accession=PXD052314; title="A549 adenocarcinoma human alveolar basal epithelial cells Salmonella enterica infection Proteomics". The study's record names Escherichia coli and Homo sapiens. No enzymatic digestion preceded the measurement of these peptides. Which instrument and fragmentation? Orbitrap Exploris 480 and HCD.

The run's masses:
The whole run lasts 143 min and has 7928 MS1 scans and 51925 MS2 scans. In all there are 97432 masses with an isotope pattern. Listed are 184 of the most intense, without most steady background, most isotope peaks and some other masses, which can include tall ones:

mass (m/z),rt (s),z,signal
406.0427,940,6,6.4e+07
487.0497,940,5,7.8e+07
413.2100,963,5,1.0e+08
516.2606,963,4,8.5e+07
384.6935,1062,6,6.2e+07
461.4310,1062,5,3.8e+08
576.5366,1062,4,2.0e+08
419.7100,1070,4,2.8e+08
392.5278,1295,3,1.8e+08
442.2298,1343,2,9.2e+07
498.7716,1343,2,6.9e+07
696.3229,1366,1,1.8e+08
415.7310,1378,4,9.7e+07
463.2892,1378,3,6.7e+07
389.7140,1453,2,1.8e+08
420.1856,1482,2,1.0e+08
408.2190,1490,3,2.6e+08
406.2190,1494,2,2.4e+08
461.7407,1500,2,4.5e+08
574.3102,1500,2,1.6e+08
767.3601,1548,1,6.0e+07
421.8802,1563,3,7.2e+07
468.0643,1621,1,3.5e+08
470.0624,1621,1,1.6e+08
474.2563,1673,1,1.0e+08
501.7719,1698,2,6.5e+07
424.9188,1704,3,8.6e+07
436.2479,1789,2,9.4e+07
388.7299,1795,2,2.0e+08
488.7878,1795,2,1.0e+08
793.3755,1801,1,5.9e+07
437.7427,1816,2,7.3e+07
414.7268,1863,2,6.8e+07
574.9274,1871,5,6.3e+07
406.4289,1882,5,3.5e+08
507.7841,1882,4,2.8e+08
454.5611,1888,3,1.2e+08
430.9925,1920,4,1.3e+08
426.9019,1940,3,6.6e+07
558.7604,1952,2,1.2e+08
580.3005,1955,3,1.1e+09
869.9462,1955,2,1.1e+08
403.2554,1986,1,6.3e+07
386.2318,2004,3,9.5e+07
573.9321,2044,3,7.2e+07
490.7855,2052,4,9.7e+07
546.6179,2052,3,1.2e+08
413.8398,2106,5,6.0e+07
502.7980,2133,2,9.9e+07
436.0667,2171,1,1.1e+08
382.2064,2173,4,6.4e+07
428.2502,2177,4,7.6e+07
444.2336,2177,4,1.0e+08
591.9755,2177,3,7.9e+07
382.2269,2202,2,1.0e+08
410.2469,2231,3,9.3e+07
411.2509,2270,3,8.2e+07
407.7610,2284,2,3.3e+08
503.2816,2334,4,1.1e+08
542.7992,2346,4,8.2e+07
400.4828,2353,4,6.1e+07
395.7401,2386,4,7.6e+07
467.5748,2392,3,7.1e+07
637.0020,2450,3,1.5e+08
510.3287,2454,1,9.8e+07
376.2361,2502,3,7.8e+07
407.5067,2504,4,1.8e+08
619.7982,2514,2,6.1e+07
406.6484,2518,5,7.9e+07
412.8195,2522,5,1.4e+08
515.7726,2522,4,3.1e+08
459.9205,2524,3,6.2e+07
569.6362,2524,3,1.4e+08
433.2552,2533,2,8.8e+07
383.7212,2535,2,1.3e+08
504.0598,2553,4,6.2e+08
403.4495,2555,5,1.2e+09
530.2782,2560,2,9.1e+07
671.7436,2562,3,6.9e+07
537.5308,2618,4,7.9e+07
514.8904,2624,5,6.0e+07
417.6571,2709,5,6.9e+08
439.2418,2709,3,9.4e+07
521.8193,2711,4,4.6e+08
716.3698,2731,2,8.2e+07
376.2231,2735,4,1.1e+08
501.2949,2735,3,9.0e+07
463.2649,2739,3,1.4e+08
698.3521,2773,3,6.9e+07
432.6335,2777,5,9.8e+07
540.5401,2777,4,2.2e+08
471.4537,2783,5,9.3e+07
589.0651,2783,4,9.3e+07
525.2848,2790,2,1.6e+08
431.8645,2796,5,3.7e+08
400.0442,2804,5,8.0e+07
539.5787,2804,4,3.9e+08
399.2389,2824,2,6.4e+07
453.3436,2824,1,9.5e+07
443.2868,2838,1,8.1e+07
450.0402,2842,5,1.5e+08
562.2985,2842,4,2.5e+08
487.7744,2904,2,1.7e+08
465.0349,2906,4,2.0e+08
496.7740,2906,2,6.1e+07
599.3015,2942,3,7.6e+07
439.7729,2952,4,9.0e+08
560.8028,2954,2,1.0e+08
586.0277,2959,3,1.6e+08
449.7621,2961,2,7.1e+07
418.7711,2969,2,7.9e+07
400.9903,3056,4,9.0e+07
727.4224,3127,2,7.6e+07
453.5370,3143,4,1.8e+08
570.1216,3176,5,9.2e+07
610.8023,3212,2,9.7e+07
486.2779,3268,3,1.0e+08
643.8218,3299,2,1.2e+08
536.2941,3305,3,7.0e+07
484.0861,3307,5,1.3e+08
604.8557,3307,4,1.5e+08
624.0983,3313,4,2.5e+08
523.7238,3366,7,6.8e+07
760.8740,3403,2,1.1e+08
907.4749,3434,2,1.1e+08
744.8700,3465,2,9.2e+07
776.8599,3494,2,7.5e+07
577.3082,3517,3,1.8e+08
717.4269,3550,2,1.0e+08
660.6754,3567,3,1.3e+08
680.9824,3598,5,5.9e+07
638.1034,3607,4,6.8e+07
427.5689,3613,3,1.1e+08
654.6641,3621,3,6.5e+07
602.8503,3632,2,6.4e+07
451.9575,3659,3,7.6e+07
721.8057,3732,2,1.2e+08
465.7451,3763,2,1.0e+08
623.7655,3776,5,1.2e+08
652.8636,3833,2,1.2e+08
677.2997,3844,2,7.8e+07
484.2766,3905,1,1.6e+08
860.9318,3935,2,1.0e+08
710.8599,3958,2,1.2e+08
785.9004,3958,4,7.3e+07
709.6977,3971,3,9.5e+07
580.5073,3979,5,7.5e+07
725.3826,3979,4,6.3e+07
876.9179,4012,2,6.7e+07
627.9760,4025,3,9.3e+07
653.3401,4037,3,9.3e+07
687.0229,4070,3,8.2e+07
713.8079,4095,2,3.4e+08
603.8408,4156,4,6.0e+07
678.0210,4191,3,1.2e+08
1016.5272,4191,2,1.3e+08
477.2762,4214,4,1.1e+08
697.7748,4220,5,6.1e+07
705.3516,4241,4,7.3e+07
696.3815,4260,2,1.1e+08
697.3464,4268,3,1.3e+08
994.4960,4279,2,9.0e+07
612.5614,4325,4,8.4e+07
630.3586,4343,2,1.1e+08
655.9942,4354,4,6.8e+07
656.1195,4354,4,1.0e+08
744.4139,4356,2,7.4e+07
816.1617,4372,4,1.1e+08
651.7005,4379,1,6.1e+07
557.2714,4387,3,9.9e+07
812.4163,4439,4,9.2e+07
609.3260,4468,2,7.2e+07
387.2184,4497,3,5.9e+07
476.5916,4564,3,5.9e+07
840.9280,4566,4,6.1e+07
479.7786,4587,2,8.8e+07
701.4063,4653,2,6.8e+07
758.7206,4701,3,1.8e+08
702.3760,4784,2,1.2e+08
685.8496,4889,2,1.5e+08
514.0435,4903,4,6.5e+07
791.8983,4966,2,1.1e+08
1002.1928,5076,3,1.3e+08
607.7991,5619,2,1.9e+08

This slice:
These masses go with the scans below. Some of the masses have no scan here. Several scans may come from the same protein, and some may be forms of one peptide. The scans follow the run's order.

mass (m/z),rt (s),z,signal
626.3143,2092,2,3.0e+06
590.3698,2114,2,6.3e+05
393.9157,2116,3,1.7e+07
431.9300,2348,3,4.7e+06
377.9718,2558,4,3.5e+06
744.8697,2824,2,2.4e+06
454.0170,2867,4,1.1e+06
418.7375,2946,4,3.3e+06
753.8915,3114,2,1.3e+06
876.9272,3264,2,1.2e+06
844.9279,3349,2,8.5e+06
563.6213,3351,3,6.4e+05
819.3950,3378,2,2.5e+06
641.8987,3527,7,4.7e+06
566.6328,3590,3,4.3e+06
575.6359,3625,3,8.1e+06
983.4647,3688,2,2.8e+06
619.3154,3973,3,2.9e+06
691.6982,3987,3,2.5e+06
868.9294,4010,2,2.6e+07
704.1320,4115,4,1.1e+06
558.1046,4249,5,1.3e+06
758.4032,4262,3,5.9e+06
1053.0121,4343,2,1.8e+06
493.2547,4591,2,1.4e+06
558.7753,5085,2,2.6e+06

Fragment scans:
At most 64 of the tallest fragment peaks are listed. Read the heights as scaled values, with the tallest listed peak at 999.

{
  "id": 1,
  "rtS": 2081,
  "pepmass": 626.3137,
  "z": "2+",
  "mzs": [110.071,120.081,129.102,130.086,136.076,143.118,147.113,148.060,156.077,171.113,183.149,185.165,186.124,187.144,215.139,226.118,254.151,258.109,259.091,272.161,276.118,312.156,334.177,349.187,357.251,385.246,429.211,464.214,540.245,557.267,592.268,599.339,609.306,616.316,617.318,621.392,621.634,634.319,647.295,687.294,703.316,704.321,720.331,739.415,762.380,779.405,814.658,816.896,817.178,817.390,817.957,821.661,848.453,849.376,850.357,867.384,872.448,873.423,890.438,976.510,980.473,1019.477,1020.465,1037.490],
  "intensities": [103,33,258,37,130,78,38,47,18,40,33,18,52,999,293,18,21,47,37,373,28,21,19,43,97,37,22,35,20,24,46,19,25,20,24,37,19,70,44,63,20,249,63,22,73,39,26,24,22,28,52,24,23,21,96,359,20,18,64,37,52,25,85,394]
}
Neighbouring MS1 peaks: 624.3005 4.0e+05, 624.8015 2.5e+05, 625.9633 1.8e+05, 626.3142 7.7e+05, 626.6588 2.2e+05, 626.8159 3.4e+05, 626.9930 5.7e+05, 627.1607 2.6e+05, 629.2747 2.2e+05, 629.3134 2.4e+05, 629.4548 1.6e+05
Matches:
- TLGLYGKDQQE (0.99)
Source protein: Glutathione S-transferase P (GSTP1, P09211)
Peak labels:
- y1, 148.060
- y2, 276.118
- y5, 647.295
- y6, 704.321
- y7, 867.384
- y8, 980.473
- y9, 1037.490
- b2, 215.139
- b3, 272.161
- b4, 385.246
- b8, 848.453
- b9, 976.510
- y2-H2O, 258.109
- y2-NH3, 259.091
- y6-NH3, 687.294
- y7-H2O, 849.376
- y7-NH3, 850.357
- y9-H2O, 1019.477
- y9-NH3, 1020.465
- b3-H2O, 254.151
- a2, 187.144
- a4, 357.251
- int(LG-CO), 143.118
- int(LG), 171.113
- int(GK), 186.124
- int(GLY), 334.177
- int(YGK), 349.187
- int(GKDQ), 429.211
- int(YGKD), 464.214
- Y immonium, 136.076

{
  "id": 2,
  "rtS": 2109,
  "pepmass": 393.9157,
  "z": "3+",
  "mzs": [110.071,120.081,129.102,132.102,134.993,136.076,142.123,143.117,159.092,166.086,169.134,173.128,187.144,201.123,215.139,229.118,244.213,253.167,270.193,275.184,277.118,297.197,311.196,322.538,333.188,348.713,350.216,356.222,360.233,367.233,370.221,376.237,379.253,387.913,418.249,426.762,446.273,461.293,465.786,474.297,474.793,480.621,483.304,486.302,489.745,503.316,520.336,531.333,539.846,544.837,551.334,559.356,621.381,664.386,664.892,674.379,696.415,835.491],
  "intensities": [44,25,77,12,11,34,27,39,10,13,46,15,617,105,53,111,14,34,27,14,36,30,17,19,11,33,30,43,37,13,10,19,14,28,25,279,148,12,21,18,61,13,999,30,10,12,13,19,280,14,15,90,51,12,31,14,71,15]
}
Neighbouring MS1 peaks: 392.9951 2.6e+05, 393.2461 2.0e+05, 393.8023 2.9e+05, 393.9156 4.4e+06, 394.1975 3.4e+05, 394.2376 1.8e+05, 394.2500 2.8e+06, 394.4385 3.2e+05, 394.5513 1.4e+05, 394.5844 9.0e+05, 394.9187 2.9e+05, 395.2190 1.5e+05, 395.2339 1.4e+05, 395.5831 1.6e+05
Matches:
- TILRHLGRTL (0.99)
Source protein: Glutathione S-transferase P (GSTP1, P09211)
Peak labels:
- y1, 132.102
- y4, 446.273
- y5, 559.356
- y6, 696.415
- y6^2+, 348.713
- y7^2+, 426.762
- y8^2+, 483.304
- y8^3+, 322.538
- y9^2+, 539.846
- y9^3+, 360.233
- b2, 215.139
- b5, 621.381
- b5^2+, 311.196
- b8^2+, 474.297
- y7-NH3, 835.491
- y7-NH3^2+, 418.249
- y8-NH3^2+, 474.793
- y9-NH3^2+, 531.333
- b8-NH3^2+, 465.786
- a2, 187.144
- precursor-H2O^3+, 387.913
- int(LR), 270.193
- int(ILRH), 520.336
- H immonium, 110.071

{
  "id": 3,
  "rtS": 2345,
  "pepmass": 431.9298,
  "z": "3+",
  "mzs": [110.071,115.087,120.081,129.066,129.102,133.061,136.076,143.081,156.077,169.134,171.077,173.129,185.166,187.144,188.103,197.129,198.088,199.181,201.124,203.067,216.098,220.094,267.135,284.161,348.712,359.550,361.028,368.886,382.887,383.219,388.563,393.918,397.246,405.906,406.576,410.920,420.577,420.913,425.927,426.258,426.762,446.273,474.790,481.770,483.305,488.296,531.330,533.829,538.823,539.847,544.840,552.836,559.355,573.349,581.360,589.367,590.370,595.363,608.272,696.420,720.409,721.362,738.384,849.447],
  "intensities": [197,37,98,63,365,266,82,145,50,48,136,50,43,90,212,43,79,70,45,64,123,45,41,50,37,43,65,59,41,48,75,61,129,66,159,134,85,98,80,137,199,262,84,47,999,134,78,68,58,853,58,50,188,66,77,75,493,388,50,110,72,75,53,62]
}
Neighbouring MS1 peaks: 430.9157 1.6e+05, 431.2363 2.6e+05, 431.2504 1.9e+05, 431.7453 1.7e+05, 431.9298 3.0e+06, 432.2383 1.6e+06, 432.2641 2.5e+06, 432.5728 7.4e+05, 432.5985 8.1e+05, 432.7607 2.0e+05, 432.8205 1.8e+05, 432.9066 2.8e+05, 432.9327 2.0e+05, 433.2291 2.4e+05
Against scan 2, the neutral mass is about 114.04 Da heavier. The peaks in common include scan 2's y4, y5, y6, y6^2+, y7^2+, y8^2+ and y9^2+.
Matches:
- NTILRHLGRTL (0.99)
Source protein: Glutathione S-transferase P (GSTP1, P09211)
Peak labels:
- y4, 446.273
- y5, 559.355
- y6, 696.420
- y6^2+, 348.712
- y7^2+, 426.762
- y8^2+, 483.305
- y9^2+, 539.847
- y10^2+, 590.370
- y10^3+, 393.918
- b2, 216.098
- y8-NH3^2+, 474.790
- y10-H2O^2+, 581.360
- b2-H2O, 198.088
- a2, 188.103
- precursor-H2O^3+, 425.927
- precursor-NH3^3+, 426.258
- H immonium, 110.071

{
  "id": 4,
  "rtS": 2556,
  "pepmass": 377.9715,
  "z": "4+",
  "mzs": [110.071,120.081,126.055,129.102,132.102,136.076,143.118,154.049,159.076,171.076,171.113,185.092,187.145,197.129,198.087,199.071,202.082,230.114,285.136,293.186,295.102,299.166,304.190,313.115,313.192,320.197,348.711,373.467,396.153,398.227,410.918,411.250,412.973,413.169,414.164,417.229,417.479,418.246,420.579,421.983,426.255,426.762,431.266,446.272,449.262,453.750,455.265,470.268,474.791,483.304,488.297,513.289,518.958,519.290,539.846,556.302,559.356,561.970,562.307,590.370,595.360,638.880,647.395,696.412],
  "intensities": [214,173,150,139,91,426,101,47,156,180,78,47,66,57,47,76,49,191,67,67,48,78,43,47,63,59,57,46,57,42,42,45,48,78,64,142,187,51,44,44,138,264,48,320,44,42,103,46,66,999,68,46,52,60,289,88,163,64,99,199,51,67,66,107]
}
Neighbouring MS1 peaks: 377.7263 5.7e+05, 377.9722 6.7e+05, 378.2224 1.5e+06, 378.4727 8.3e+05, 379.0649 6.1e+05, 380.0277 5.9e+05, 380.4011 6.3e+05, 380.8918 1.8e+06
Compared with scan 3, the neutral mass is about 215.09 Da heavier. Shared peaks include scan 3's y4, y5, y6, y6^2+, y7^2+, y8^2+, y9^2+ and y10^2+.
Matches:
- QSNTILRHLGRTL (0.99)
Source protein: Glutathione S-transferase P (GSTP1, P09211)
Peak labels:
- y1, 132.102
- y4, 446.272
- y5, 559.356
- y6, 696.412
- y6^2+, 348.711
- y7^2+, 426.762
- y8^2+, 483.304
- y9^2+, 539.846
- y10^2+, 590.370
- y11^2+, 647.395
- y7-NH3^2+, 418.246
- y8-NH3^2+, 474.791
- y11-NH3^2+, 638.880
- b2-H2O, 198.087
- b2-NH3, 199.071
- b3-NH3, 313.115
- b4-NH3, 414.164
- b7-H2O^2+, 398.227
- precursor-H2O^4+, 373.467
- int(LG-CO), 143.118
- int(LG), 171.113
- int(SN), 202.082
- H immonium, 110.071

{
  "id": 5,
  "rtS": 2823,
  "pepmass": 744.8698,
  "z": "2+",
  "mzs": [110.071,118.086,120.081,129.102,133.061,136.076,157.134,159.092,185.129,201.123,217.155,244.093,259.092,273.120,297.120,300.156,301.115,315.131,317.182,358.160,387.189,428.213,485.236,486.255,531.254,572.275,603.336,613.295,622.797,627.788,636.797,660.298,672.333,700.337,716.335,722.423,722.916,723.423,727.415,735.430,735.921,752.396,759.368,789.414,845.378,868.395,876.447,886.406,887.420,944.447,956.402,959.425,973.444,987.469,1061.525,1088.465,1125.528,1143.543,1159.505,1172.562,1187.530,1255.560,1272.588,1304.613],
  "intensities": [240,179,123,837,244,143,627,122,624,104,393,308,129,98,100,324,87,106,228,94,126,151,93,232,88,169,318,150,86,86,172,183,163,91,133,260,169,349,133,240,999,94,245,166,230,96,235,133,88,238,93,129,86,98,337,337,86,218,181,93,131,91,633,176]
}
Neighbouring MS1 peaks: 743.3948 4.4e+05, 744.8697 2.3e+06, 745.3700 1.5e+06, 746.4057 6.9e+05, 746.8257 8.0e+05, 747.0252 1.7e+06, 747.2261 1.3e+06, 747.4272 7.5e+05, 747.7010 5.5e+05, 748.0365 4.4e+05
Matches:
- LADQGQSWKEEVV (0.99)
Source protein: Glutathione S-transferase P (GSTP1, P09211)
Peak labels:
- y1, 118.086
- y2, 217.155
- y5, 603.336
- y6, 789.414
- y7, 876.447
- y9, 1061.525
- y11, 1304.613
- b2, 185.129
- b3, 300.156
- b4, 428.213
- b5, 485.236
- b6, 613.295
- b8, 886.406
- b10, 1143.543
- b10^2+, 572.275
- b11, 1272.588
- b11^2+, 636.797
- y10-NH3, 1172.562
- b8-H2O, 868.395
- b10-H2O, 1125.528
- b11-NH3, 1255.560
- b11-H2O^2+, 627.788
- a2, 157.134
- int(DQ), 244.093
- int(EE), 259.092
- int(GQS), 273.120
- int(DQG), 301.115
- int(ADQ), 315.131
- int(EEV), 358.160
- int(KEE), 387.189
- int(KEEV), 486.255
- int(SWKE), 531.254
- W immonium, 159.092

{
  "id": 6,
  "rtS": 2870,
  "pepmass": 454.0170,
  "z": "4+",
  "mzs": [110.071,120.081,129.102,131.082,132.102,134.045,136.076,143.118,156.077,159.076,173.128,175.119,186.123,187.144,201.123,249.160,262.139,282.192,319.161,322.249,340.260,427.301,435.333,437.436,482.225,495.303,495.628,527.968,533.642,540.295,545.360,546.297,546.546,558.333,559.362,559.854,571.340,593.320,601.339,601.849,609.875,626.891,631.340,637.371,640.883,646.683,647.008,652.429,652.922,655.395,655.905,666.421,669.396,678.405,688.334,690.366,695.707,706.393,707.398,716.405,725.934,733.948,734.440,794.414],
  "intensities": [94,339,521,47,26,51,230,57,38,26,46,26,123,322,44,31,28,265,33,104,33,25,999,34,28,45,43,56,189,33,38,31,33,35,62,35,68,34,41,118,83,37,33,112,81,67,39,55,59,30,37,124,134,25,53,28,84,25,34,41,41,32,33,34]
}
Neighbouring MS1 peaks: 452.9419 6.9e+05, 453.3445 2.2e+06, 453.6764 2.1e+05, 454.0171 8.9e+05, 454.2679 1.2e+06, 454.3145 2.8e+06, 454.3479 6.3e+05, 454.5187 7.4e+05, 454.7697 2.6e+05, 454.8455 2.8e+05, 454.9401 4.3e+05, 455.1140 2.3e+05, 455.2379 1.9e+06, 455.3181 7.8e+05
Matches:
- TILRHLGRTLGLYGKD (0.99)
Source protein: Glutathione S-transferase P (GSTP1, P09211)
Peak labels:
- y1, 134.045
- y2, 262.139
- y3, 319.161
- y4, 482.225
- y10^2+, 540.295
- y14^3+, 533.642
- y15^3+, 571.340
- b11^2+, 609.875
- b12^2+, 666.421
- a2, 187.144
- H immonium, 110.071
- Y immonium, 136.076

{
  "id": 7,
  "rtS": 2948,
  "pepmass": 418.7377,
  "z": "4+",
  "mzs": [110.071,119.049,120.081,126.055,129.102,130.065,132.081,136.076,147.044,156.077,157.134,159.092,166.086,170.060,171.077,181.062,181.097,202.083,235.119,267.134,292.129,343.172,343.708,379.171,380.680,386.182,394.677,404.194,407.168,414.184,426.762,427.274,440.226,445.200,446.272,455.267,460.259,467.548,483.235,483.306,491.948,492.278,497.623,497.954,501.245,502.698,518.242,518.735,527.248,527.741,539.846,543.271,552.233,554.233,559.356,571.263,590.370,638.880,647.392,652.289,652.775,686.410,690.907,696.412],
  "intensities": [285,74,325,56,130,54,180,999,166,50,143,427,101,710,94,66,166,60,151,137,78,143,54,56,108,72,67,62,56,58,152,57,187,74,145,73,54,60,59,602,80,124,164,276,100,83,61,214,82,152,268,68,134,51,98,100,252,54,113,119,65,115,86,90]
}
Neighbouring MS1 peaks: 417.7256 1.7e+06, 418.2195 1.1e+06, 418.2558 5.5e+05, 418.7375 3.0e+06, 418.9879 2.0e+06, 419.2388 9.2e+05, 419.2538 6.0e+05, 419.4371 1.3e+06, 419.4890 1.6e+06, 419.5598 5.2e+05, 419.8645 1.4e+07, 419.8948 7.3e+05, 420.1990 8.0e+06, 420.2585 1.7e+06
Against scan 4, this peptide measures about 163.06 Da heavier. Shared peaks include scan 4's y4, y5, y6, y7^2+, y8^2+, y9^2+, y10^2+ and y11^2+.
Matches:
- YQSNTILRHLGRTL (0.99)
Source protein: Glutathione S-transferase P (GSTP1, P09211)
Peak labels:
- y4, 446.272
- y5, 559.356
- y6, 696.412
- y7^2+, 426.762
- y8^2+, 483.306
- y9^2+, 539.846
- y10^2+, 590.370
- y11^2+, 647.392
- y12^2+, 690.907
- b2, 292.129
- y11-NH3^2+, 638.880
- H immonium, 110.071
- Y immonium, 136.076

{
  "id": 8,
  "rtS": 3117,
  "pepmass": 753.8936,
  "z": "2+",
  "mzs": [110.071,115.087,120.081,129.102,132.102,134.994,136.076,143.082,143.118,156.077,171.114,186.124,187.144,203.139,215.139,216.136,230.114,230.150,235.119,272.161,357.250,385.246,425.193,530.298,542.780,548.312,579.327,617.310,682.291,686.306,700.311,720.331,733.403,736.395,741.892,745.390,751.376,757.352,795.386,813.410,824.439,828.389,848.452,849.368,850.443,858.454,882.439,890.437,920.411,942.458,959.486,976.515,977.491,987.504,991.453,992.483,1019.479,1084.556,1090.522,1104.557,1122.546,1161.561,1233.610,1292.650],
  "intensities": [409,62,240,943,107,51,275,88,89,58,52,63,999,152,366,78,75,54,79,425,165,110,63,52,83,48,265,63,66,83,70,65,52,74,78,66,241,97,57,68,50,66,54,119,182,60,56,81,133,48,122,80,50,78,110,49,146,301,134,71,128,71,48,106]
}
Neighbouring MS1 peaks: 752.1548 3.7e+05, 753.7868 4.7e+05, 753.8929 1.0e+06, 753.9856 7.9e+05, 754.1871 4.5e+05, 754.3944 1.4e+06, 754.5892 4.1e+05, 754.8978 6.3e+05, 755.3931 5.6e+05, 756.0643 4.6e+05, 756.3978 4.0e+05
Compared with scan 1, the neutral mass is about 255.16 Da heavier. Recurring here: scan 1's b2, b3, b4, b8 and b9. Moved by the same mass: scan 1's y6 to 959.486 (y9 here), y7 to 1122.546 (y10 here), y9 to 1292.650 (y12 here).
Matches:
- TLGLYGKDQQEAAL (0.99)
Source protein: Glutathione S-transferase P (GSTP1, P09211)
Peak labels:
- y1, 132.102
- y2, 203.139
- y9, 959.486
- y10, 1122.546
- y12, 1292.650
- b2, 215.139
- b3, 272.161
- b4, 385.246
- b5, 548.312
- b8, 848.452
- b9, 976.515
- b11, 1233.610
- b11^2+, 617.310
- y9-NH3, 942.458
- b5-H2O, 530.298
- a2, 187.144
- a4, 357.250
- Y immonium, 136.076

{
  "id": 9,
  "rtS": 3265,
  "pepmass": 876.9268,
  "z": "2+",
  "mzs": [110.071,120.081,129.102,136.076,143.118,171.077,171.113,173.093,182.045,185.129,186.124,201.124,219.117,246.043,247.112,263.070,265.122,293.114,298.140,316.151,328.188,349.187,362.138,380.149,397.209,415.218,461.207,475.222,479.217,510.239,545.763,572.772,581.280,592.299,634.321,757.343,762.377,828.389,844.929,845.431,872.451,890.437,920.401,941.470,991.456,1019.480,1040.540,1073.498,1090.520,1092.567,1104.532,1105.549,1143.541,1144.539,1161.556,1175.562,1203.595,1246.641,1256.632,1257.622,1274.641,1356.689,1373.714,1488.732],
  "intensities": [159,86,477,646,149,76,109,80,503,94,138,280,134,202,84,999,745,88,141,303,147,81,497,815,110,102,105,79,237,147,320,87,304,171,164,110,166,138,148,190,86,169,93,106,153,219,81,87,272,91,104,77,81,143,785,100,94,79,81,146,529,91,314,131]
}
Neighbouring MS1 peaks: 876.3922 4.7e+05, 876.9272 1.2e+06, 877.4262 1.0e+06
Matches:
- GLYGKDQQEAALVDM(ox)V (0.99)
Source protein: Glutathione S-transferase P (GSTP1, P09211)
Peak labels:
- y2, 265.122
- y3, 380.149
- y4, 479.217
- y5, 592.299
- b2, 171.113
- b6, 634.321
- b7, 762.377
- b8, 890.437
- b9, 1019.480
- b9^2+, 510.239
- b10, 1090.520
- b10^2+, 545.763
- b11, 1161.556
- b11^2+, 581.280
- b12, 1274.641
- b13, 1373.714
- b14, 1488.732
- y2-CH4SO, 201.124
- y2-H2O, 247.112
- y3-CH4SO, 316.151
- y3-H2O, 362.138
- y4-CH4SO, 415.218
- y4-H2O, 461.207
- b10-NH3, 1073.498
- b11-H2O, 1143.541
- b11-NH3^2+, 572.772
- b12-H2O, 1256.632
- b12-NH3, 1257.622
- b13-NH3, 1356.689
- a2, 143.118
- a12, 1246.641
- precursor-CH4SO^2+, 844.929
- int(AL), 185.129
- int(GK), 186.124
- int(DM(ox)), 263.070
- int(LVD), 328.188
- int(YGK), 349.187
- int(LVDM(ox)), 475.222
- Y immonium, 136.076
- precursor-CH4SO^2+ isotope, 845.431

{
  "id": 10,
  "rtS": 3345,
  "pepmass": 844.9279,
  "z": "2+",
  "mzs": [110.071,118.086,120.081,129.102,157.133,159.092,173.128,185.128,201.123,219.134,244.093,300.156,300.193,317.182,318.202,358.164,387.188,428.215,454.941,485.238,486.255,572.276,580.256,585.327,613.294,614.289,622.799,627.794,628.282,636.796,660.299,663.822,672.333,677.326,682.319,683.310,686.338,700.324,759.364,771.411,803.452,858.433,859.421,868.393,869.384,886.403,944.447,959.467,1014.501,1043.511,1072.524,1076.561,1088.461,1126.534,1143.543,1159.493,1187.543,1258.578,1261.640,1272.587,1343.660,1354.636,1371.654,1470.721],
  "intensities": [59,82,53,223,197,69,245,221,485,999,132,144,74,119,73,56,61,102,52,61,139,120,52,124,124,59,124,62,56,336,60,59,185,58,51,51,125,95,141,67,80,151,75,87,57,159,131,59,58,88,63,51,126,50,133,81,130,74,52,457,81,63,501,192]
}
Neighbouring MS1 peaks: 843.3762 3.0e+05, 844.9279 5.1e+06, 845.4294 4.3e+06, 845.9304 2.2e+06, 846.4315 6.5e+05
Compared with scan 5, this peptide measures about 200.12 Da heavier. Recurring here: that scan's b5, b6, b8, b10, b10^2+, b11, b11^2+ and y1. Shifted by that mass: that scan's y5 to 803.452 (y7 here), y7 to 1076.561 (y9 here), y9 to 1261.640 (y11 here).
Matches:
- LADQGQSWKEEVVTV (0.99)
Source protein: Glutathione S-transferase P (GSTP1, P09211)
Peak labels:
- y1, 118.086
- y2, 219.134
- y3, 318.202
- y7, 803.452
- y9, 1076.561
- y11, 1261.640
- b2, 185.128
- b3, 300.156
- b4, 428.215
- b5, 485.238
- b6, 613.294
- b7, 700.324
- b8, 886.403
- b9, 1014.501
- b10, 1143.543
- b10^2+, 572.276
- b11, 1272.587
- b11^2+, 636.796
- b12, 1371.654
- b13, 1470.721
- y2-H2O, 201.123
- y3-H2O, 300.193
- b7-H2O, 682.319
- b8-H2O, 868.393
- b8-NH3, 869.384
- b11-H2O^2+, 627.794
- b11-NH3^2+, 628.282
- b12-NH3, 1354.636
- b12-H2O^2+, 677.326
- a2, 157.133
- a7, 672.333
- a12, 1343.660
- int(DQ), 244.093
- int(EEV), 358.164
- int(KEE), 387.188
- int(KEEV), 486.255
- W immonium, 159.092

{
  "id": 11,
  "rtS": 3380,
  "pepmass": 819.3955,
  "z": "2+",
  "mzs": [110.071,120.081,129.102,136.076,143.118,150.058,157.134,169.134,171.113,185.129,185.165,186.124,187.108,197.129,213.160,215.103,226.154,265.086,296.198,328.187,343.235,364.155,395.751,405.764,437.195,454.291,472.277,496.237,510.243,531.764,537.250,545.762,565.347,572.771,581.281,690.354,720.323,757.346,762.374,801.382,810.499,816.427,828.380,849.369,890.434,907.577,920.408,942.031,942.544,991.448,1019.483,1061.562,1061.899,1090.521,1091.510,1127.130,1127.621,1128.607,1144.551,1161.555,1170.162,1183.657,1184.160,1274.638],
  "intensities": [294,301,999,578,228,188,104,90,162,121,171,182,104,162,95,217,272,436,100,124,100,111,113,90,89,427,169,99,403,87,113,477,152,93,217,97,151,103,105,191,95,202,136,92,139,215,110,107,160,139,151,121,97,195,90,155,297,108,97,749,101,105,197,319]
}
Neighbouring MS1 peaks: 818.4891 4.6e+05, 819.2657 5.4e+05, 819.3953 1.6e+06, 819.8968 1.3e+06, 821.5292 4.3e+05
Relative to scan 9, this peptide measures about 115.06 Da lighter. Recurring here: that scan's b8, b9, b9^2+, b10, b10^2+, b11, b11^2+ and b12. Shifted by that mass: that scan's y2 to 150.058 (y1 here), y3 to 265.086 (y2 here), y4 to 364.155 (y3 here).
Matches:
- GLYGKDQQEAALVDM (0.99)
Source protein: Glutathione S-transferase P (GSTP1, P09211)
Peak labels:
- y1, 150.058
- y2, 265.086
- y3, 364.155
- b2, 171.113
- b7, 762.374
- b8, 890.434
- b9, 1019.483
- b9^2+, 510.243
- b10, 1090.521
- b10^2+, 545.762
- b11, 1161.555
- b11^2+, 581.281
- b12, 1274.638
- b10-NH3^2+, 537.250
- b11-NH3^2+, 572.771
- a2, 143.118
- int(LVD), 328.187
- Y immonium, 136.076

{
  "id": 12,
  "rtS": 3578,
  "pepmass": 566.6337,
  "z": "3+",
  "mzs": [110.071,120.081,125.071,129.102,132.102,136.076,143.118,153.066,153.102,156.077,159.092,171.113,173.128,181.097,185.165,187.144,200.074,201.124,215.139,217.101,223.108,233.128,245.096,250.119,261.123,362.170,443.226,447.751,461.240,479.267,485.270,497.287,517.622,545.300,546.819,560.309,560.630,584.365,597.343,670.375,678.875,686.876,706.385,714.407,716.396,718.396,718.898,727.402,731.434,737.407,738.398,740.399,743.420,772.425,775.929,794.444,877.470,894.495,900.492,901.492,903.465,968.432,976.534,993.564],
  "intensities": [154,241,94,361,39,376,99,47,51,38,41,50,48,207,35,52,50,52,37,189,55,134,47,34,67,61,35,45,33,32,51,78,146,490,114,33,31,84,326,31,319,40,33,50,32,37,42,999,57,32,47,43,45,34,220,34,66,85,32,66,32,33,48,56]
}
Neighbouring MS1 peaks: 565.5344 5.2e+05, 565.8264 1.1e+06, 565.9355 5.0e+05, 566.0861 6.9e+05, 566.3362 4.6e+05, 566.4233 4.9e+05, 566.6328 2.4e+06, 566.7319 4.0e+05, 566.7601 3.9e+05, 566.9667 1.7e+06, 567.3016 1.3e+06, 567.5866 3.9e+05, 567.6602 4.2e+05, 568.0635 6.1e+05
Matches:
- M(ox)PPYTVVYFPVRGR (0.99)
Source protein: Glutathione S-transferase P (GSTP1, P09211)
Peak labels:
- y5, 584.365
- y6, 731.434
- y7, 894.495
- y7^2+, 447.751
- y8, 993.564
- y8^2+, 497.287
- y9^2+, 546.819
- y10^2+, 597.343
- y11^2+, 678.875
- y12^2+, 727.402
- y12^3+, 485.270
- y13^2+, 775.929
- y13^3+, 517.622
- b2, 245.096
- y6-NH3, 714.407
- y7-NH3, 877.470
- y8-NH3, 976.534
- y12-H2O^2+, 718.396
- b2-CH4SO, 181.097
- b7-CH4SO, 740.399
- b8-CH4SO, 903.465
- a2, 217.101
- precursor-CH4SO^3+, 545.300
- precursor-H2O^3+, 560.630
- int(TV-CO), 173.128
- int(TV), 201.124
- int(PY-CO), 233.128
- int(PY), 261.123
- int(PYT), 362.170
- int(PYTV), 461.240
- int(PYTVV), 560.309
- F immonium, 120.081
- Y immonium, 136.076
- y12-H2O^2+ isotope, 718.898

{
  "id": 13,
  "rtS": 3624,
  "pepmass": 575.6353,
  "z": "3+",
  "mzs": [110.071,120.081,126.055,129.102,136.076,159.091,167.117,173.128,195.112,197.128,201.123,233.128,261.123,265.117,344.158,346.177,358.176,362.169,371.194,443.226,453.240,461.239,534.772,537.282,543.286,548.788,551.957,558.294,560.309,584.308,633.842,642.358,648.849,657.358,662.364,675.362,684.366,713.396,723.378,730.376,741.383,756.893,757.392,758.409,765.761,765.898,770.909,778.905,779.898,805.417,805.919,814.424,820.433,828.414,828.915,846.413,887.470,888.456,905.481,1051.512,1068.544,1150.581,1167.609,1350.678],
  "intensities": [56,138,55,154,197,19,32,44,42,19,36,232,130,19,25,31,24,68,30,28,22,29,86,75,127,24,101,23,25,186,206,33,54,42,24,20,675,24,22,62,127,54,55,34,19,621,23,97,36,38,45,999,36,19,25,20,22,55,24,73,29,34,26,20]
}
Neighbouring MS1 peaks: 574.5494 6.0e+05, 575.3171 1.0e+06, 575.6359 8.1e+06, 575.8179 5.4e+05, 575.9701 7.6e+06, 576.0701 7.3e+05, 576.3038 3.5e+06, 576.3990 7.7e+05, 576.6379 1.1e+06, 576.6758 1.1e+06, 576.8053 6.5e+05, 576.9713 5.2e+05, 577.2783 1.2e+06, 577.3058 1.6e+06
Matches:
- PPYTVVYFPVRGRCA (0.99)
Source protein: Glutathione S-transferase P (GSTP1, P09211)
Peak labels:
- y7, 758.409
- y8, 905.481
- y8^2+, 453.240
- y9, 1068.544
- y9^2+, 534.772
- y10, 1167.609
- y10^2+, 584.308
- y11^2+, 633.842
- y12^2+, 684.366
- y13^2+, 765.898
- y14^2+, 814.424
- y14^3+, 543.286
- b2, 195.112
- b3, 358.176
- b5, 558.294
- b6, 657.358
- b7, 820.433
- y7-NH3, 741.383
- y7-NH3^2+, 371.194
- y8-NH3, 888.456
- y9-NH3, 1051.512
- y10-NH3, 1150.581
- y12-H2O^2+, 675.362
- y13-H2O^2+, 756.893
- y13-NH3^2+, 757.392
- y14-H2O^2+, 805.417
- y14-NH3^2+, 805.919
- a2, 167.117
- int(TV-CO), 173.128
- int(PV), 197.128
- int(TV), 201.123
- int(PY-CO), 233.128
- int(PY), 261.123
- int(YT), 265.117
- int(PYT-H2O), 344.158
- int(PYT), 362.169
- int(PYTV), 461.239
- int(PYTVV), 560.309
- F immonium, 120.081
- Y immonium, 136.076

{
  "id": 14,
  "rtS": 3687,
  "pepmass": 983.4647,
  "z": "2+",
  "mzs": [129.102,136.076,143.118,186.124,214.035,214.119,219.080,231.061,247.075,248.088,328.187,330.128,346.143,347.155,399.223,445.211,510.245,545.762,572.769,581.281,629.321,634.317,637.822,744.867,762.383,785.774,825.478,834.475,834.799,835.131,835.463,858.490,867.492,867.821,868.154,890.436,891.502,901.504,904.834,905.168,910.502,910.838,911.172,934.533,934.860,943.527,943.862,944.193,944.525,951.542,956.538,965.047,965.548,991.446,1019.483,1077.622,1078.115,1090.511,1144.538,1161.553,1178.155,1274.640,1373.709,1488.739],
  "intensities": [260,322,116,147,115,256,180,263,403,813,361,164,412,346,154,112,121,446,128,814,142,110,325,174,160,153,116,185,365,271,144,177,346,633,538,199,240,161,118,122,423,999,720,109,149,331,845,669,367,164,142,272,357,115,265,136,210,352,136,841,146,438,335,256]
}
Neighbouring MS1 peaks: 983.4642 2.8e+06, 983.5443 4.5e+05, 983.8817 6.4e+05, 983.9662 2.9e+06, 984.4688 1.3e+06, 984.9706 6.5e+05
Compared with scan 11, this peptide measures about 328.14 Da heavier. Recurring here: scan 11's b8, b9, b9^2+, b10, b10^2+, b11, b11^2+ and b12.
Matches:
- GLYGKDQQEAALVDMVND (0.99)
Source protein: Glutathione S-transferase P (GSTP1, P09211)
Peak labels:
- y2, 248.088
- y3, 347.155
- b6, 634.317
- b7, 762.383
- b8, 890.436
- b9, 1019.483
- b9^2+, 510.245
- b10, 1090.511
- b10^2+, 545.762
- b11, 1161.553
- b11^2+, 581.281
- b12, 1274.640
- b12^2+, 637.822
- b13, 1373.709
- b14, 1488.739
- b14^2+, 744.867
- y2-NH3, 231.061
- y3-NH3, 330.128
- b11-NH3, 1144.538
- b11-NH3^2+, 572.769
- a2, 143.118
- int(LVD), 328.187
- int(VDM), 346.143
- int(ALVD), 399.223
- int(VDMV), 445.211
- Y immonium, 136.076

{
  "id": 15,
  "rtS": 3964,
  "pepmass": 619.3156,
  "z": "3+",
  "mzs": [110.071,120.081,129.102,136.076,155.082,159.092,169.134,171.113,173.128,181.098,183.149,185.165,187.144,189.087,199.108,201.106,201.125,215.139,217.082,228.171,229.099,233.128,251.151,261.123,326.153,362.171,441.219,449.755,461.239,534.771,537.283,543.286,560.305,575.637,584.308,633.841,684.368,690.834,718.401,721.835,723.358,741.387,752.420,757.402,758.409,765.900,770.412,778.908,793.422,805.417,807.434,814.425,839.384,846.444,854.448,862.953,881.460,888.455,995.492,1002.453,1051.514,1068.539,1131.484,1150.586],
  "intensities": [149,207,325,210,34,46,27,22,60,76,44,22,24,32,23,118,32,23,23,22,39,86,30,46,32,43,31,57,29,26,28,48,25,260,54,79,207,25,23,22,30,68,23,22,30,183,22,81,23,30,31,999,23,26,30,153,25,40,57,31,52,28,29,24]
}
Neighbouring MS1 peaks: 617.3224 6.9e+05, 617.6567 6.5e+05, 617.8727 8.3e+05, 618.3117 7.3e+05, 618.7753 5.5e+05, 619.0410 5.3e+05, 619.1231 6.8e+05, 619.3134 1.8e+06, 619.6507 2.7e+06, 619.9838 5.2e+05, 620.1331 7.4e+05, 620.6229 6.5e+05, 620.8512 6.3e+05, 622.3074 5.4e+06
Against scan 13, this peptide measures about 131.04 Da heavier. The peaks in common include scan 13's y9, y9^2+, y10^2+, y11^2+, y12^2+, y13^2+, y14^2+ and y14^3+. Shifted by that mass: scan 13's b2 to 326.153 (b3 here).
Matches:
- MPPYTVVYFPVRGRCA (0.99)
Source protein: Glutathione S-transferase P (GSTP1, P09211)
Peak labels:
- y7, 758.409
- y9, 1068.539
- y9^2+, 534.771
- y10^2+, 584.308
- y11^2+, 633.841
- y12^2+, 684.368
- y13^2+, 765.900
- y14^2+, 814.425
- y14^3+, 543.286
- y15^2+, 862.953
- y15^3+, 575.637
- b2, 229.099
- b3, 326.153
- y7-NH3, 741.387
- y8-NH3, 888.455
- y9-NH3, 1051.514
- y10-NH3, 1150.586
- y14-H2O^2+, 805.417
- y15-NH3^2+, 854.448
- a2, 201.106
- int(TV-CO), 173.128
- int(TV), 201.125
- int(PY-CO), 233.128
- int(PY), 261.123
- int(PYT), 362.171
- int(PYTV), 461.239
- int(PYTVV), 560.305
- F immonium, 120.081
- Y immonium, 136.076

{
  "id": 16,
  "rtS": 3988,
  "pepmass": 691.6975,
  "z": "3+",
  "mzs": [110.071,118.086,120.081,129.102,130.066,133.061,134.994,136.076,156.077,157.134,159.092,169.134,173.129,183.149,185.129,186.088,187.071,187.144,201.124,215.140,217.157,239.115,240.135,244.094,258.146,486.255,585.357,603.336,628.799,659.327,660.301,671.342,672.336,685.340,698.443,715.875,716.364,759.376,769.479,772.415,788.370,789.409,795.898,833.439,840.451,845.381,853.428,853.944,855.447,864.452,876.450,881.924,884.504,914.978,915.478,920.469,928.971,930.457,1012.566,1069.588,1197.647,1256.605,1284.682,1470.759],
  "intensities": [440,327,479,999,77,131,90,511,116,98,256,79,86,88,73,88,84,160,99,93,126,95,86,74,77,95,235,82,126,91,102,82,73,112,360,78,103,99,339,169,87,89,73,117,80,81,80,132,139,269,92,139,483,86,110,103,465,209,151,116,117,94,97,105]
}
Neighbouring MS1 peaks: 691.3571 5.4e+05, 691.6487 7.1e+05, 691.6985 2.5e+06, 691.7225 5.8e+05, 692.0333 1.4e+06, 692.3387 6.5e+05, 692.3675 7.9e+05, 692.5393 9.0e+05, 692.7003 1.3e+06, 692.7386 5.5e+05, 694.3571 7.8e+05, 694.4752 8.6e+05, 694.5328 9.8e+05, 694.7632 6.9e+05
Against scan 5, this peptide measures about 584.35 Da heavier. Shared peaks include that scan's y1, y2, y5, y6 and y7. Moved by the same mass: that scan's b2 to 769.479 (b7 here), b3 to 884.504 (b8 here), b4 to 1012.566 (b9 here), b5 to 1069.588 (b10 here), b6 to 1197.647 (b11 here).
Matches:
- ALRMLLADQGQSWKEEVV (0.99)
Source protein: Glutathione S-transferase P (GSTP1, P09211)
Peak labels:
- y1, 118.086
- y2, 217.157
- y5, 603.336
- y6, 789.409
- y7, 876.450
- b2, 185.129
- b5, 585.357
- b6, 698.443
- b7, 769.479
- b8, 884.504
- b9, 1012.566
- b10, 1069.588
- b11, 1197.647
- b12, 1284.682
- b13, 1470.759
- b15^2+, 864.452
- b16^2+, 928.971
- b15-H2O^2+, 855.447
- b16-NH3^2+, 920.469
- a2, 157.134
- int(KEEV), 486.255
- W immonium, 159.092

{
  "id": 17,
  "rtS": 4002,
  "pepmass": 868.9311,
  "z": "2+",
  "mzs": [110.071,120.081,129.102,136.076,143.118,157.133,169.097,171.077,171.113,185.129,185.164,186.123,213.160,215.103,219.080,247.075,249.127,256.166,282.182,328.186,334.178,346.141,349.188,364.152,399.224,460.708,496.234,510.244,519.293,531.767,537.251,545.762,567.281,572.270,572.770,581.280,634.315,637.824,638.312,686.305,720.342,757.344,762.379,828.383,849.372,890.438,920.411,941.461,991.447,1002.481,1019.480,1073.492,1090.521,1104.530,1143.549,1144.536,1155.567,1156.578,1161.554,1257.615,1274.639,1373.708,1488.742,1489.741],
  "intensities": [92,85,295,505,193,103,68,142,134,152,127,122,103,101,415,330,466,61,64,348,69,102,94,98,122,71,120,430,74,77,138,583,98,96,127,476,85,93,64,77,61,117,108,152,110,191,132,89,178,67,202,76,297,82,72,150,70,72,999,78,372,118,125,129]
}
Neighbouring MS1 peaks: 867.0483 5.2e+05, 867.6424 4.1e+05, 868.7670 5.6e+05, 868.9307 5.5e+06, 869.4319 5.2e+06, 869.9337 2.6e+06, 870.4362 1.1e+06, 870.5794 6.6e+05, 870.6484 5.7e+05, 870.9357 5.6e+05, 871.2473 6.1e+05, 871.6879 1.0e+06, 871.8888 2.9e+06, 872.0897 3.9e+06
Relative to scan 9, the neutral mass is about 15.99 Da lighter. Recurring here: scan 9's b9^2+, b10, b10^2+, b11, b11^2+, b12, b13 and b14. Moved by the same mass: scan 9's y2 to 249.127, y3 to 364.152.
Matches:
- GLYGKDQQEAALVDMV (0.99)
Source protein: Glutathione S-transferase P (GSTP1, P09211)
Peak labels:
- y2, 249.127
- y3, 364.152
- b2, 171.113
- b3, 334.178
- b5, 519.293
- b6, 634.315
- b7, 762.379
- b8, 890.438
- b9, 1019.480
- b9^2+, 510.244
- b10, 1090.521
- b10^2+, 545.762
- b11, 1161.554
- b11^2+, 581.280
- b12, 1274.639
- b12^2+, 637.824
- b13, 1373.708
- b14, 1488.742
- y3-H2O, 346.141
- b10-NH3, 1073.492
- b10-NH3^2+, 537.251
- b11-H2O, 1143.549
- b11-NH3, 1144.536
- b11-H2O^2+, 572.270
- b11-NH3^2+, 572.770
- b12-NH3, 1257.615
- a2, 143.118
- int(AL-CO), 157.133
- int(AL), 185.129
- int(LV-CO), 185.164
- int(GK), 186.123
- int(LV), 213.160
- int(VD), 215.103
- int(DM-CO), 219.080
- int(DM), 247.075
- int(AAL), 256.166
- int(LVD), 328.186
- int(YGK), 349.188
- int(ALVD), 399.224
- Y immonium, 136.076
- b14 isotope, 1489.741

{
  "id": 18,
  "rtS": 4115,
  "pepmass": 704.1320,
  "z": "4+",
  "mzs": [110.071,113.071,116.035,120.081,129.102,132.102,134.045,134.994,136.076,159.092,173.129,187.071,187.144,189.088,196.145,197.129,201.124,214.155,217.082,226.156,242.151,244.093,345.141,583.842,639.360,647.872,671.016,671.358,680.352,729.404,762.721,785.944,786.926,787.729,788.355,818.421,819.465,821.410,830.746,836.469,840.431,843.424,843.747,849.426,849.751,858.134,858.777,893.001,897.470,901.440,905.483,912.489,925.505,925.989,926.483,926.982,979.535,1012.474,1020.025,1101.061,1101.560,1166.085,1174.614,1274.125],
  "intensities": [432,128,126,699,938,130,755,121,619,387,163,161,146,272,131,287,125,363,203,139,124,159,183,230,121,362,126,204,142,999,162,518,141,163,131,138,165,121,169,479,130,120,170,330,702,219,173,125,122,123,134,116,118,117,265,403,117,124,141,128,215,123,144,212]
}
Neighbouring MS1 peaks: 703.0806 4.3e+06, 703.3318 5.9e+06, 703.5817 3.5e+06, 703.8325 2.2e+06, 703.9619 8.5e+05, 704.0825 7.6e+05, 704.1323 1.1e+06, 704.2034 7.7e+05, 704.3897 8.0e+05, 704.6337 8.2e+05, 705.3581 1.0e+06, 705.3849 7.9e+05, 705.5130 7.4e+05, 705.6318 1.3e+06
Matches:
- QLPKFQDGDLTLYQSNTILRHLGR (0.90)
Source protein: Glutathione S-transferase P (GSTP1, P09211)
Peak labels:
- y10^2+, 583.842
- y11^2+, 647.872
- y12^2+, 729.404
- y13^2+, 785.944
- y14^2+, 836.469
- y22^3+, 858.134
- b2, 242.151
- y11-NH3^2+, 639.360
- b7-NH3, 840.431
- b9-NH3, 1012.474
- a2, 214.155
- H immonium, 110.071
- F immonium, 120.081
- Y immonium, 136.076

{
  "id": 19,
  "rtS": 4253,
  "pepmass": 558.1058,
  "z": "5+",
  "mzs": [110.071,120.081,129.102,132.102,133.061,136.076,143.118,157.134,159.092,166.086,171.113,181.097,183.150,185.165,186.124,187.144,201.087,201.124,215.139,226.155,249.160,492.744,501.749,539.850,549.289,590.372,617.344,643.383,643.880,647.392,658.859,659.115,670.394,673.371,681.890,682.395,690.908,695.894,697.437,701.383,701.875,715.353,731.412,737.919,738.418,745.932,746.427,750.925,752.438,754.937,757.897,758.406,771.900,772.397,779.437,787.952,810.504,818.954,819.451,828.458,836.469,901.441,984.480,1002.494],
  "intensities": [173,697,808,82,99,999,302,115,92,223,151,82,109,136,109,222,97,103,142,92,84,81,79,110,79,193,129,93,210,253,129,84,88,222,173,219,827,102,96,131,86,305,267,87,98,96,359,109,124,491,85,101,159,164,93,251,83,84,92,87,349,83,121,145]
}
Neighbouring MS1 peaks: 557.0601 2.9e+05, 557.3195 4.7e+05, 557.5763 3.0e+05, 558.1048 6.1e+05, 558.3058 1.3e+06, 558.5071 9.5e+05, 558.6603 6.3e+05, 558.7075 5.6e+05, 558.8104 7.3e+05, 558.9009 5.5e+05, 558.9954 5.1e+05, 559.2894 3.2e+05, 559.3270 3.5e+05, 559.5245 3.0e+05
Against scan 7, the neutral mass is about 1114.57 Da heavier. The peaks in common include that scan's y9^2+, y10^2+, y11^2+ and y12^2+.
Matches:
- PKFQDGDLTLYQSNTILRHLGRTL (0.90)
Source protein: Glutathione S-transferase P (GSTP1, P09211)
Peak labels:
- y1, 132.102
- y9^2+, 539.850
- y10^2+, 590.372
- y11^2+, 647.392
- y12^2+, 690.908
- y13^2+, 754.937
- y14^2+, 836.469
- b2, 226.155
- b8, 901.441
- b9, 1002.494
- b9^2+, 501.749
- y2-H2O, 215.139
- y3-H2O^2+, 186.124
- y12-NH3^2+, 682.395
- y13-H2O^2+, 745.932
- y13-NH3^2+, 746.427
- b9-H2O, 984.480
- b9-H2O^2+, 492.744
- b10-H2O^2+, 549.289
- int(LG-CO), 143.118
- int(LG), 171.113
- H immonium, 110.071
- F immonium, 120.081
- Y immonium, 136.076

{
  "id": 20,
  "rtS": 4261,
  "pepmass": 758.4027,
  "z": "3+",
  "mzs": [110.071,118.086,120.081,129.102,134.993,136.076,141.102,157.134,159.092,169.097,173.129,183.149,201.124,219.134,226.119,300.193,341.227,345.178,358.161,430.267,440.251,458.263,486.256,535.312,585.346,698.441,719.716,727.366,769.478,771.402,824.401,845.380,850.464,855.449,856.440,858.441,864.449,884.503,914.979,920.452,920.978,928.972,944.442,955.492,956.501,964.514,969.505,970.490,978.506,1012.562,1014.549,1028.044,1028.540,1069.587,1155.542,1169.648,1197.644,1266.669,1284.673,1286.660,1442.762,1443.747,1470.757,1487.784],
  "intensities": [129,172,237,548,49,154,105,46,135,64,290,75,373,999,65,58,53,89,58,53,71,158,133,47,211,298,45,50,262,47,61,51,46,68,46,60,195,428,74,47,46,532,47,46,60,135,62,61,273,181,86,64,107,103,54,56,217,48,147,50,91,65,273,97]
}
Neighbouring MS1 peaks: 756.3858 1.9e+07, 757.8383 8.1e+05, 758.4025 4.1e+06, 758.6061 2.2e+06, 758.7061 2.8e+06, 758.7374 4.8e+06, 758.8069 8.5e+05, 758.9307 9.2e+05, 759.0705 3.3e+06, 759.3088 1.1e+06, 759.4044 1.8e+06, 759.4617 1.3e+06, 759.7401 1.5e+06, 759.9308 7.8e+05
Compared with scan 16, this peptide measures about 200.12 Da heavier. The peaks in common include scan 16's b9, b10, b11, b12, b13, b15^2+, b16^2+ and y1.
Matches:
- ALRMLLADQGQSWKEEVVTV (0.99)
Source protein: Glutathione S-transferase P (GSTP1, P09211)
Peak labels:
- y1, 118.086
- y2, 219.134
- b3, 341.227
- b6, 698.441
- b7, 769.478
- b8, 884.503
- b9, 1012.562
- b10, 1069.587
- b11, 1197.644
- b12, 1284.673
- b13, 1470.757
- b15^2+, 864.449
- b16^2+, 928.972
- b17^2+, 978.506
- b18^2+, 1028.044
- y2-H2O, 201.124
- y3-H2O, 300.193
- b12-H2O, 1266.669
- b13-NH3^2+, 727.366
- b15-H2O^2+, 855.449
- b16-NH3^2+, 920.452
- b17-H2O^2+, 969.505
- a2, 157.134
- a11, 1169.648
- a13, 1442.762
- int(EEV), 358.161
- int(KEEV), 486.256
- W immonium, 159.092
- b18^2+ isotope, 1028.540

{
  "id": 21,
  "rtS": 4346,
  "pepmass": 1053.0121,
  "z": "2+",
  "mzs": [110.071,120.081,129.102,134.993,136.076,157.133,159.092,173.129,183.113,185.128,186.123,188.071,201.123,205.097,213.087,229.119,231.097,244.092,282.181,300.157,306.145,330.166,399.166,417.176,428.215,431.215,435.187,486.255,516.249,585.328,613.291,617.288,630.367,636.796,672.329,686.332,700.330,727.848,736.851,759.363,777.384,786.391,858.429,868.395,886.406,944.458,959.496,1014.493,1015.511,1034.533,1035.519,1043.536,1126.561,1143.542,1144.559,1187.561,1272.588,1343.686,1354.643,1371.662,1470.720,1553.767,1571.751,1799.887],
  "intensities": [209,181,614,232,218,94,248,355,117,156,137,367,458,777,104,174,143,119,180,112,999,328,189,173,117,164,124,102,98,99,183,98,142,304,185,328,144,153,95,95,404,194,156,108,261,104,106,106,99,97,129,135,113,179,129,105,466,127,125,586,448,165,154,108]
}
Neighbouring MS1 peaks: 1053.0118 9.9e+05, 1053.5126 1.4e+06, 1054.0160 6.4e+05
Relative to scan 10, the neutral mass is about 416.17 Da heavier. The peaks in common include scan 10's b7, b8, b9, b10, b11, b11^2+, b12 and b13.
Matches:
- LADQGQSWKEEVVTVETW (0.99)
Source protein: Glutathione S-transferase P (GSTP1, P09211)
Peak labels:
- y1, 205.097
- y2, 306.145
- y3, 435.187
- b2, 185.128
- b3, 300.157
- b4, 428.215
- b6, 613.291
- b7, 700.330
- b8, 886.406
- b9, 1014.493
- b10, 1143.542
- b11, 1272.588
- b11^2+, 636.796
- b12, 1371.662
- b12^2+, 686.332
- b13, 1470.720
- b14, 1571.751
- b14^2+, 786.391
- b16, 1799.887
- y3-H2O, 417.176
- y4-H2O, 516.249
- y5-H2O, 617.288
- b8-H2O, 868.395
- b12-NH3, 1354.643
- b14-H2O, 1553.767
- b14-H2O^2+, 777.384
- a2, 157.133
- a7, 672.329
- int(VT-CO), 173.129
- int(VT-H2O), 183.113
- int(VT), 201.123
- int(ET-H2O), 213.087
- int(EV), 229.119
- int(ET), 231.097
- int(DQ), 244.092
- int(TVE), 330.166
- int(TVET), 431.215
- int(KEEV), 486.255
- W immonium, 159.092

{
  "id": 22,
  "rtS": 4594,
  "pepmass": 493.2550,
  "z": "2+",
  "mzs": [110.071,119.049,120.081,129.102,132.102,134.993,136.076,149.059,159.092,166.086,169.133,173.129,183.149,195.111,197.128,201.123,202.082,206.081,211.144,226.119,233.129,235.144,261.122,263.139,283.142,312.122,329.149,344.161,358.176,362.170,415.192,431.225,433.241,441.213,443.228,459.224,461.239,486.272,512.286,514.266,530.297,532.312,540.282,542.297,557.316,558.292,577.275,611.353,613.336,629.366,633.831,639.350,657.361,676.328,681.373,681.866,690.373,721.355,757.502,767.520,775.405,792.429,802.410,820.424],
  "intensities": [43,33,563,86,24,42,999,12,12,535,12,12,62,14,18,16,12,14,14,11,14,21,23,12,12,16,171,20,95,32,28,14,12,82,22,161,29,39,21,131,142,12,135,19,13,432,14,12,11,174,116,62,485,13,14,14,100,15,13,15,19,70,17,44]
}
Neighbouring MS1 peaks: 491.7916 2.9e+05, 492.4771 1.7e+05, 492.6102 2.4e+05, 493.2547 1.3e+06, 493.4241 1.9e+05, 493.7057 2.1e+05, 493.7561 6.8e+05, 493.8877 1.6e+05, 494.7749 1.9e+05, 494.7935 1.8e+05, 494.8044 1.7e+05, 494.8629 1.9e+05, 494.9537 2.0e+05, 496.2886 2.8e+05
Relative to scan 13, the neutral mass is about 739.39 Da lighter. Recurring here: that scan's b2, b3, b5, b6 and b7. Moved by the same mass: that scan's y9 to 329.149 (y2 here).
Matches:
- PPYTVVYF (0.95)
Source protein: Glutathione S-transferase P (GSTP1, P09211)
Peak labels:
- y1, 166.086
- y2, 329.149
- b2, 195.111
- b3, 358.176
- b4, 459.224
- b5, 558.292
- b6, 657.361
- b7, 820.424
- b4-H2O, 441.213
- b5-H2O, 540.282
- b6-H2O, 639.350
- b7-H2O, 802.410
- a4, 431.225
- a5, 530.297
- a6, 629.366
- a7, 792.429
- int(TV-CO), 173.129
- int(TV), 201.123
- int(PY-CO), 233.129
- int(VY-CO), 235.144
- int(PY), 261.122
- int(VY), 263.139
- int(PYT-H2O), 344.161
- int(PYT), 362.170
- int(PYTV), 461.239
- F immonium, 120.081
- Y immonium, 136.076

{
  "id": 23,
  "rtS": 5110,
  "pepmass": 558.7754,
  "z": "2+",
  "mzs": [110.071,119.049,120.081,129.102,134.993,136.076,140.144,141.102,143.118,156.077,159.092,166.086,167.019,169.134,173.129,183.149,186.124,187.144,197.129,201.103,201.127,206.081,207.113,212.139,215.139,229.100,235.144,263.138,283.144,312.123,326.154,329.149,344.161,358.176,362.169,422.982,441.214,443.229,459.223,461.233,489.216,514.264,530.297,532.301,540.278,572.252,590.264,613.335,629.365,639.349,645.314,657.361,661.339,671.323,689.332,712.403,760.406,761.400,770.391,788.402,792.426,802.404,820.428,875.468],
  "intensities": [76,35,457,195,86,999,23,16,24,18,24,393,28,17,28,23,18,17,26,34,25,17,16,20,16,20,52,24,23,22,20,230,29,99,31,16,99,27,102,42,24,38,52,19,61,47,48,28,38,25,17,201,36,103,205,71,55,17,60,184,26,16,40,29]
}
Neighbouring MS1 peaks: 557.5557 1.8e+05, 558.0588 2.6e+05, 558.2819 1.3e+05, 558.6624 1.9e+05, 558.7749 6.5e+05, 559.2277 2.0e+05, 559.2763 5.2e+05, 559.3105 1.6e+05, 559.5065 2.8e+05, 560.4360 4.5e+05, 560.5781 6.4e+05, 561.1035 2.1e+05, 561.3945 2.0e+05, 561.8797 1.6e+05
Against scan 22, the neutral mass is about 131.04 Da heavier. The peaks in common include scan 22's y1 and y2. Shifted by that mass: scan 22's b2 to 326.154 (b3 here), b3 to 489.216 (b4 here), b4 to 590.264 (b5 here), b5 to 689.332 (b6 here), b6 to 788.402 (b7 here).
Matches:
- MPPYTVVYF (0.99)
Source protein: Glutathione S-transferase P (GSTP1, P09211)
Peak labels:
- y1, 166.086
- y2, 329.149
- b2, 229.100
- b3, 326.154
- b4, 489.216
- b5, 590.264
- b6, 689.332
- b7, 788.402
- b5-H2O, 572.252
- b6-H2O, 671.323
- b7-H2O, 770.391
- a2, 201.103
- a6, 661.339
- a7, 760.406
- int(VY-CO), 235.144
- int(VY), 263.138
- int(PYT-H2O), 344.161
- int(PPY), 358.176
- int(PYT), 362.169
- int(PPYT), 459.223
- int(PPYTVV), 657.361
- F immonium, 120.081
- Y immonium, 136.076

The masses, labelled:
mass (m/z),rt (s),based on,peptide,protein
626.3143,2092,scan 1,TLGLYGKDQQE,GSTP1
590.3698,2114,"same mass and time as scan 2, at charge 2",TILRHLGRTL,GSTP1
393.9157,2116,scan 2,TILRHLGRTL,GSTP1
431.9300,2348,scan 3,NTILRHLGRTL,GSTP1
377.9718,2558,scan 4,QSNTILRHLGRTL,GSTP1
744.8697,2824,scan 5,LADQGQSWKEEVV,GSTP1
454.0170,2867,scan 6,TILRHLGRTLGLYGKD,GSTP1
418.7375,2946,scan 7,YQSNTILRHLGRTL,GSTP1
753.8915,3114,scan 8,TLGLYGKDQQEAAL,GSTP1
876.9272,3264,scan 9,GLYGKDQQEAALVDM(ox)V,GSTP1
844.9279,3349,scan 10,LADQGQSWKEEVVTV,GSTP1
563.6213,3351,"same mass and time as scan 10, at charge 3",LADQGQSWKEEVVTV,GSTP1
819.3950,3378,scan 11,GLYGKDQQEAALVDM,GSTP1
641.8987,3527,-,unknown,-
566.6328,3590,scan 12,M(ox)PPYTVVYFPVRGR,GSTP1
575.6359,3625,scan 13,PPYTVVYFPVRGRCA,GSTP1
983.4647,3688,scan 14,GLYGKDQQEAALVDMVND,GSTP1
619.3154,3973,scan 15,MPPYTVVYFPVRGRCA,GSTP1
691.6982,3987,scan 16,ALRMLLADQGQSWKEEVV,GSTP1
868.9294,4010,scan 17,GLYGKDQQEAALVDMV,GSTP1
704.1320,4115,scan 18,QLPKFQDGDLTLYQSNTILRHLGR,GSTP1
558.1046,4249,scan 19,PKFQDGDLTLYQSNTILRHLGRTL,GSTP1
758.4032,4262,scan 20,ALRMLLADQGQSWKEEVVTV,GSTP1
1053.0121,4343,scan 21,LADQGQSWKEEVVTVETW,GSTP1
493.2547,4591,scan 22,PPYTVVYF,GSTP1
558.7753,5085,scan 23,MPPYTVVYF,GSTP1

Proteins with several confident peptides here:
- Scans 1, 2, 3, 4, 5, 6, 7, 8, 9, 10, 11, 12, 13, 14, 15, 16, 17, 18, 19, 20, 21, 22 and 23: 22 peptides of Glutathione S-transferase P (GSTP1, P09211). These scans cover residues 1-39 and 52-95 of its 210 residues.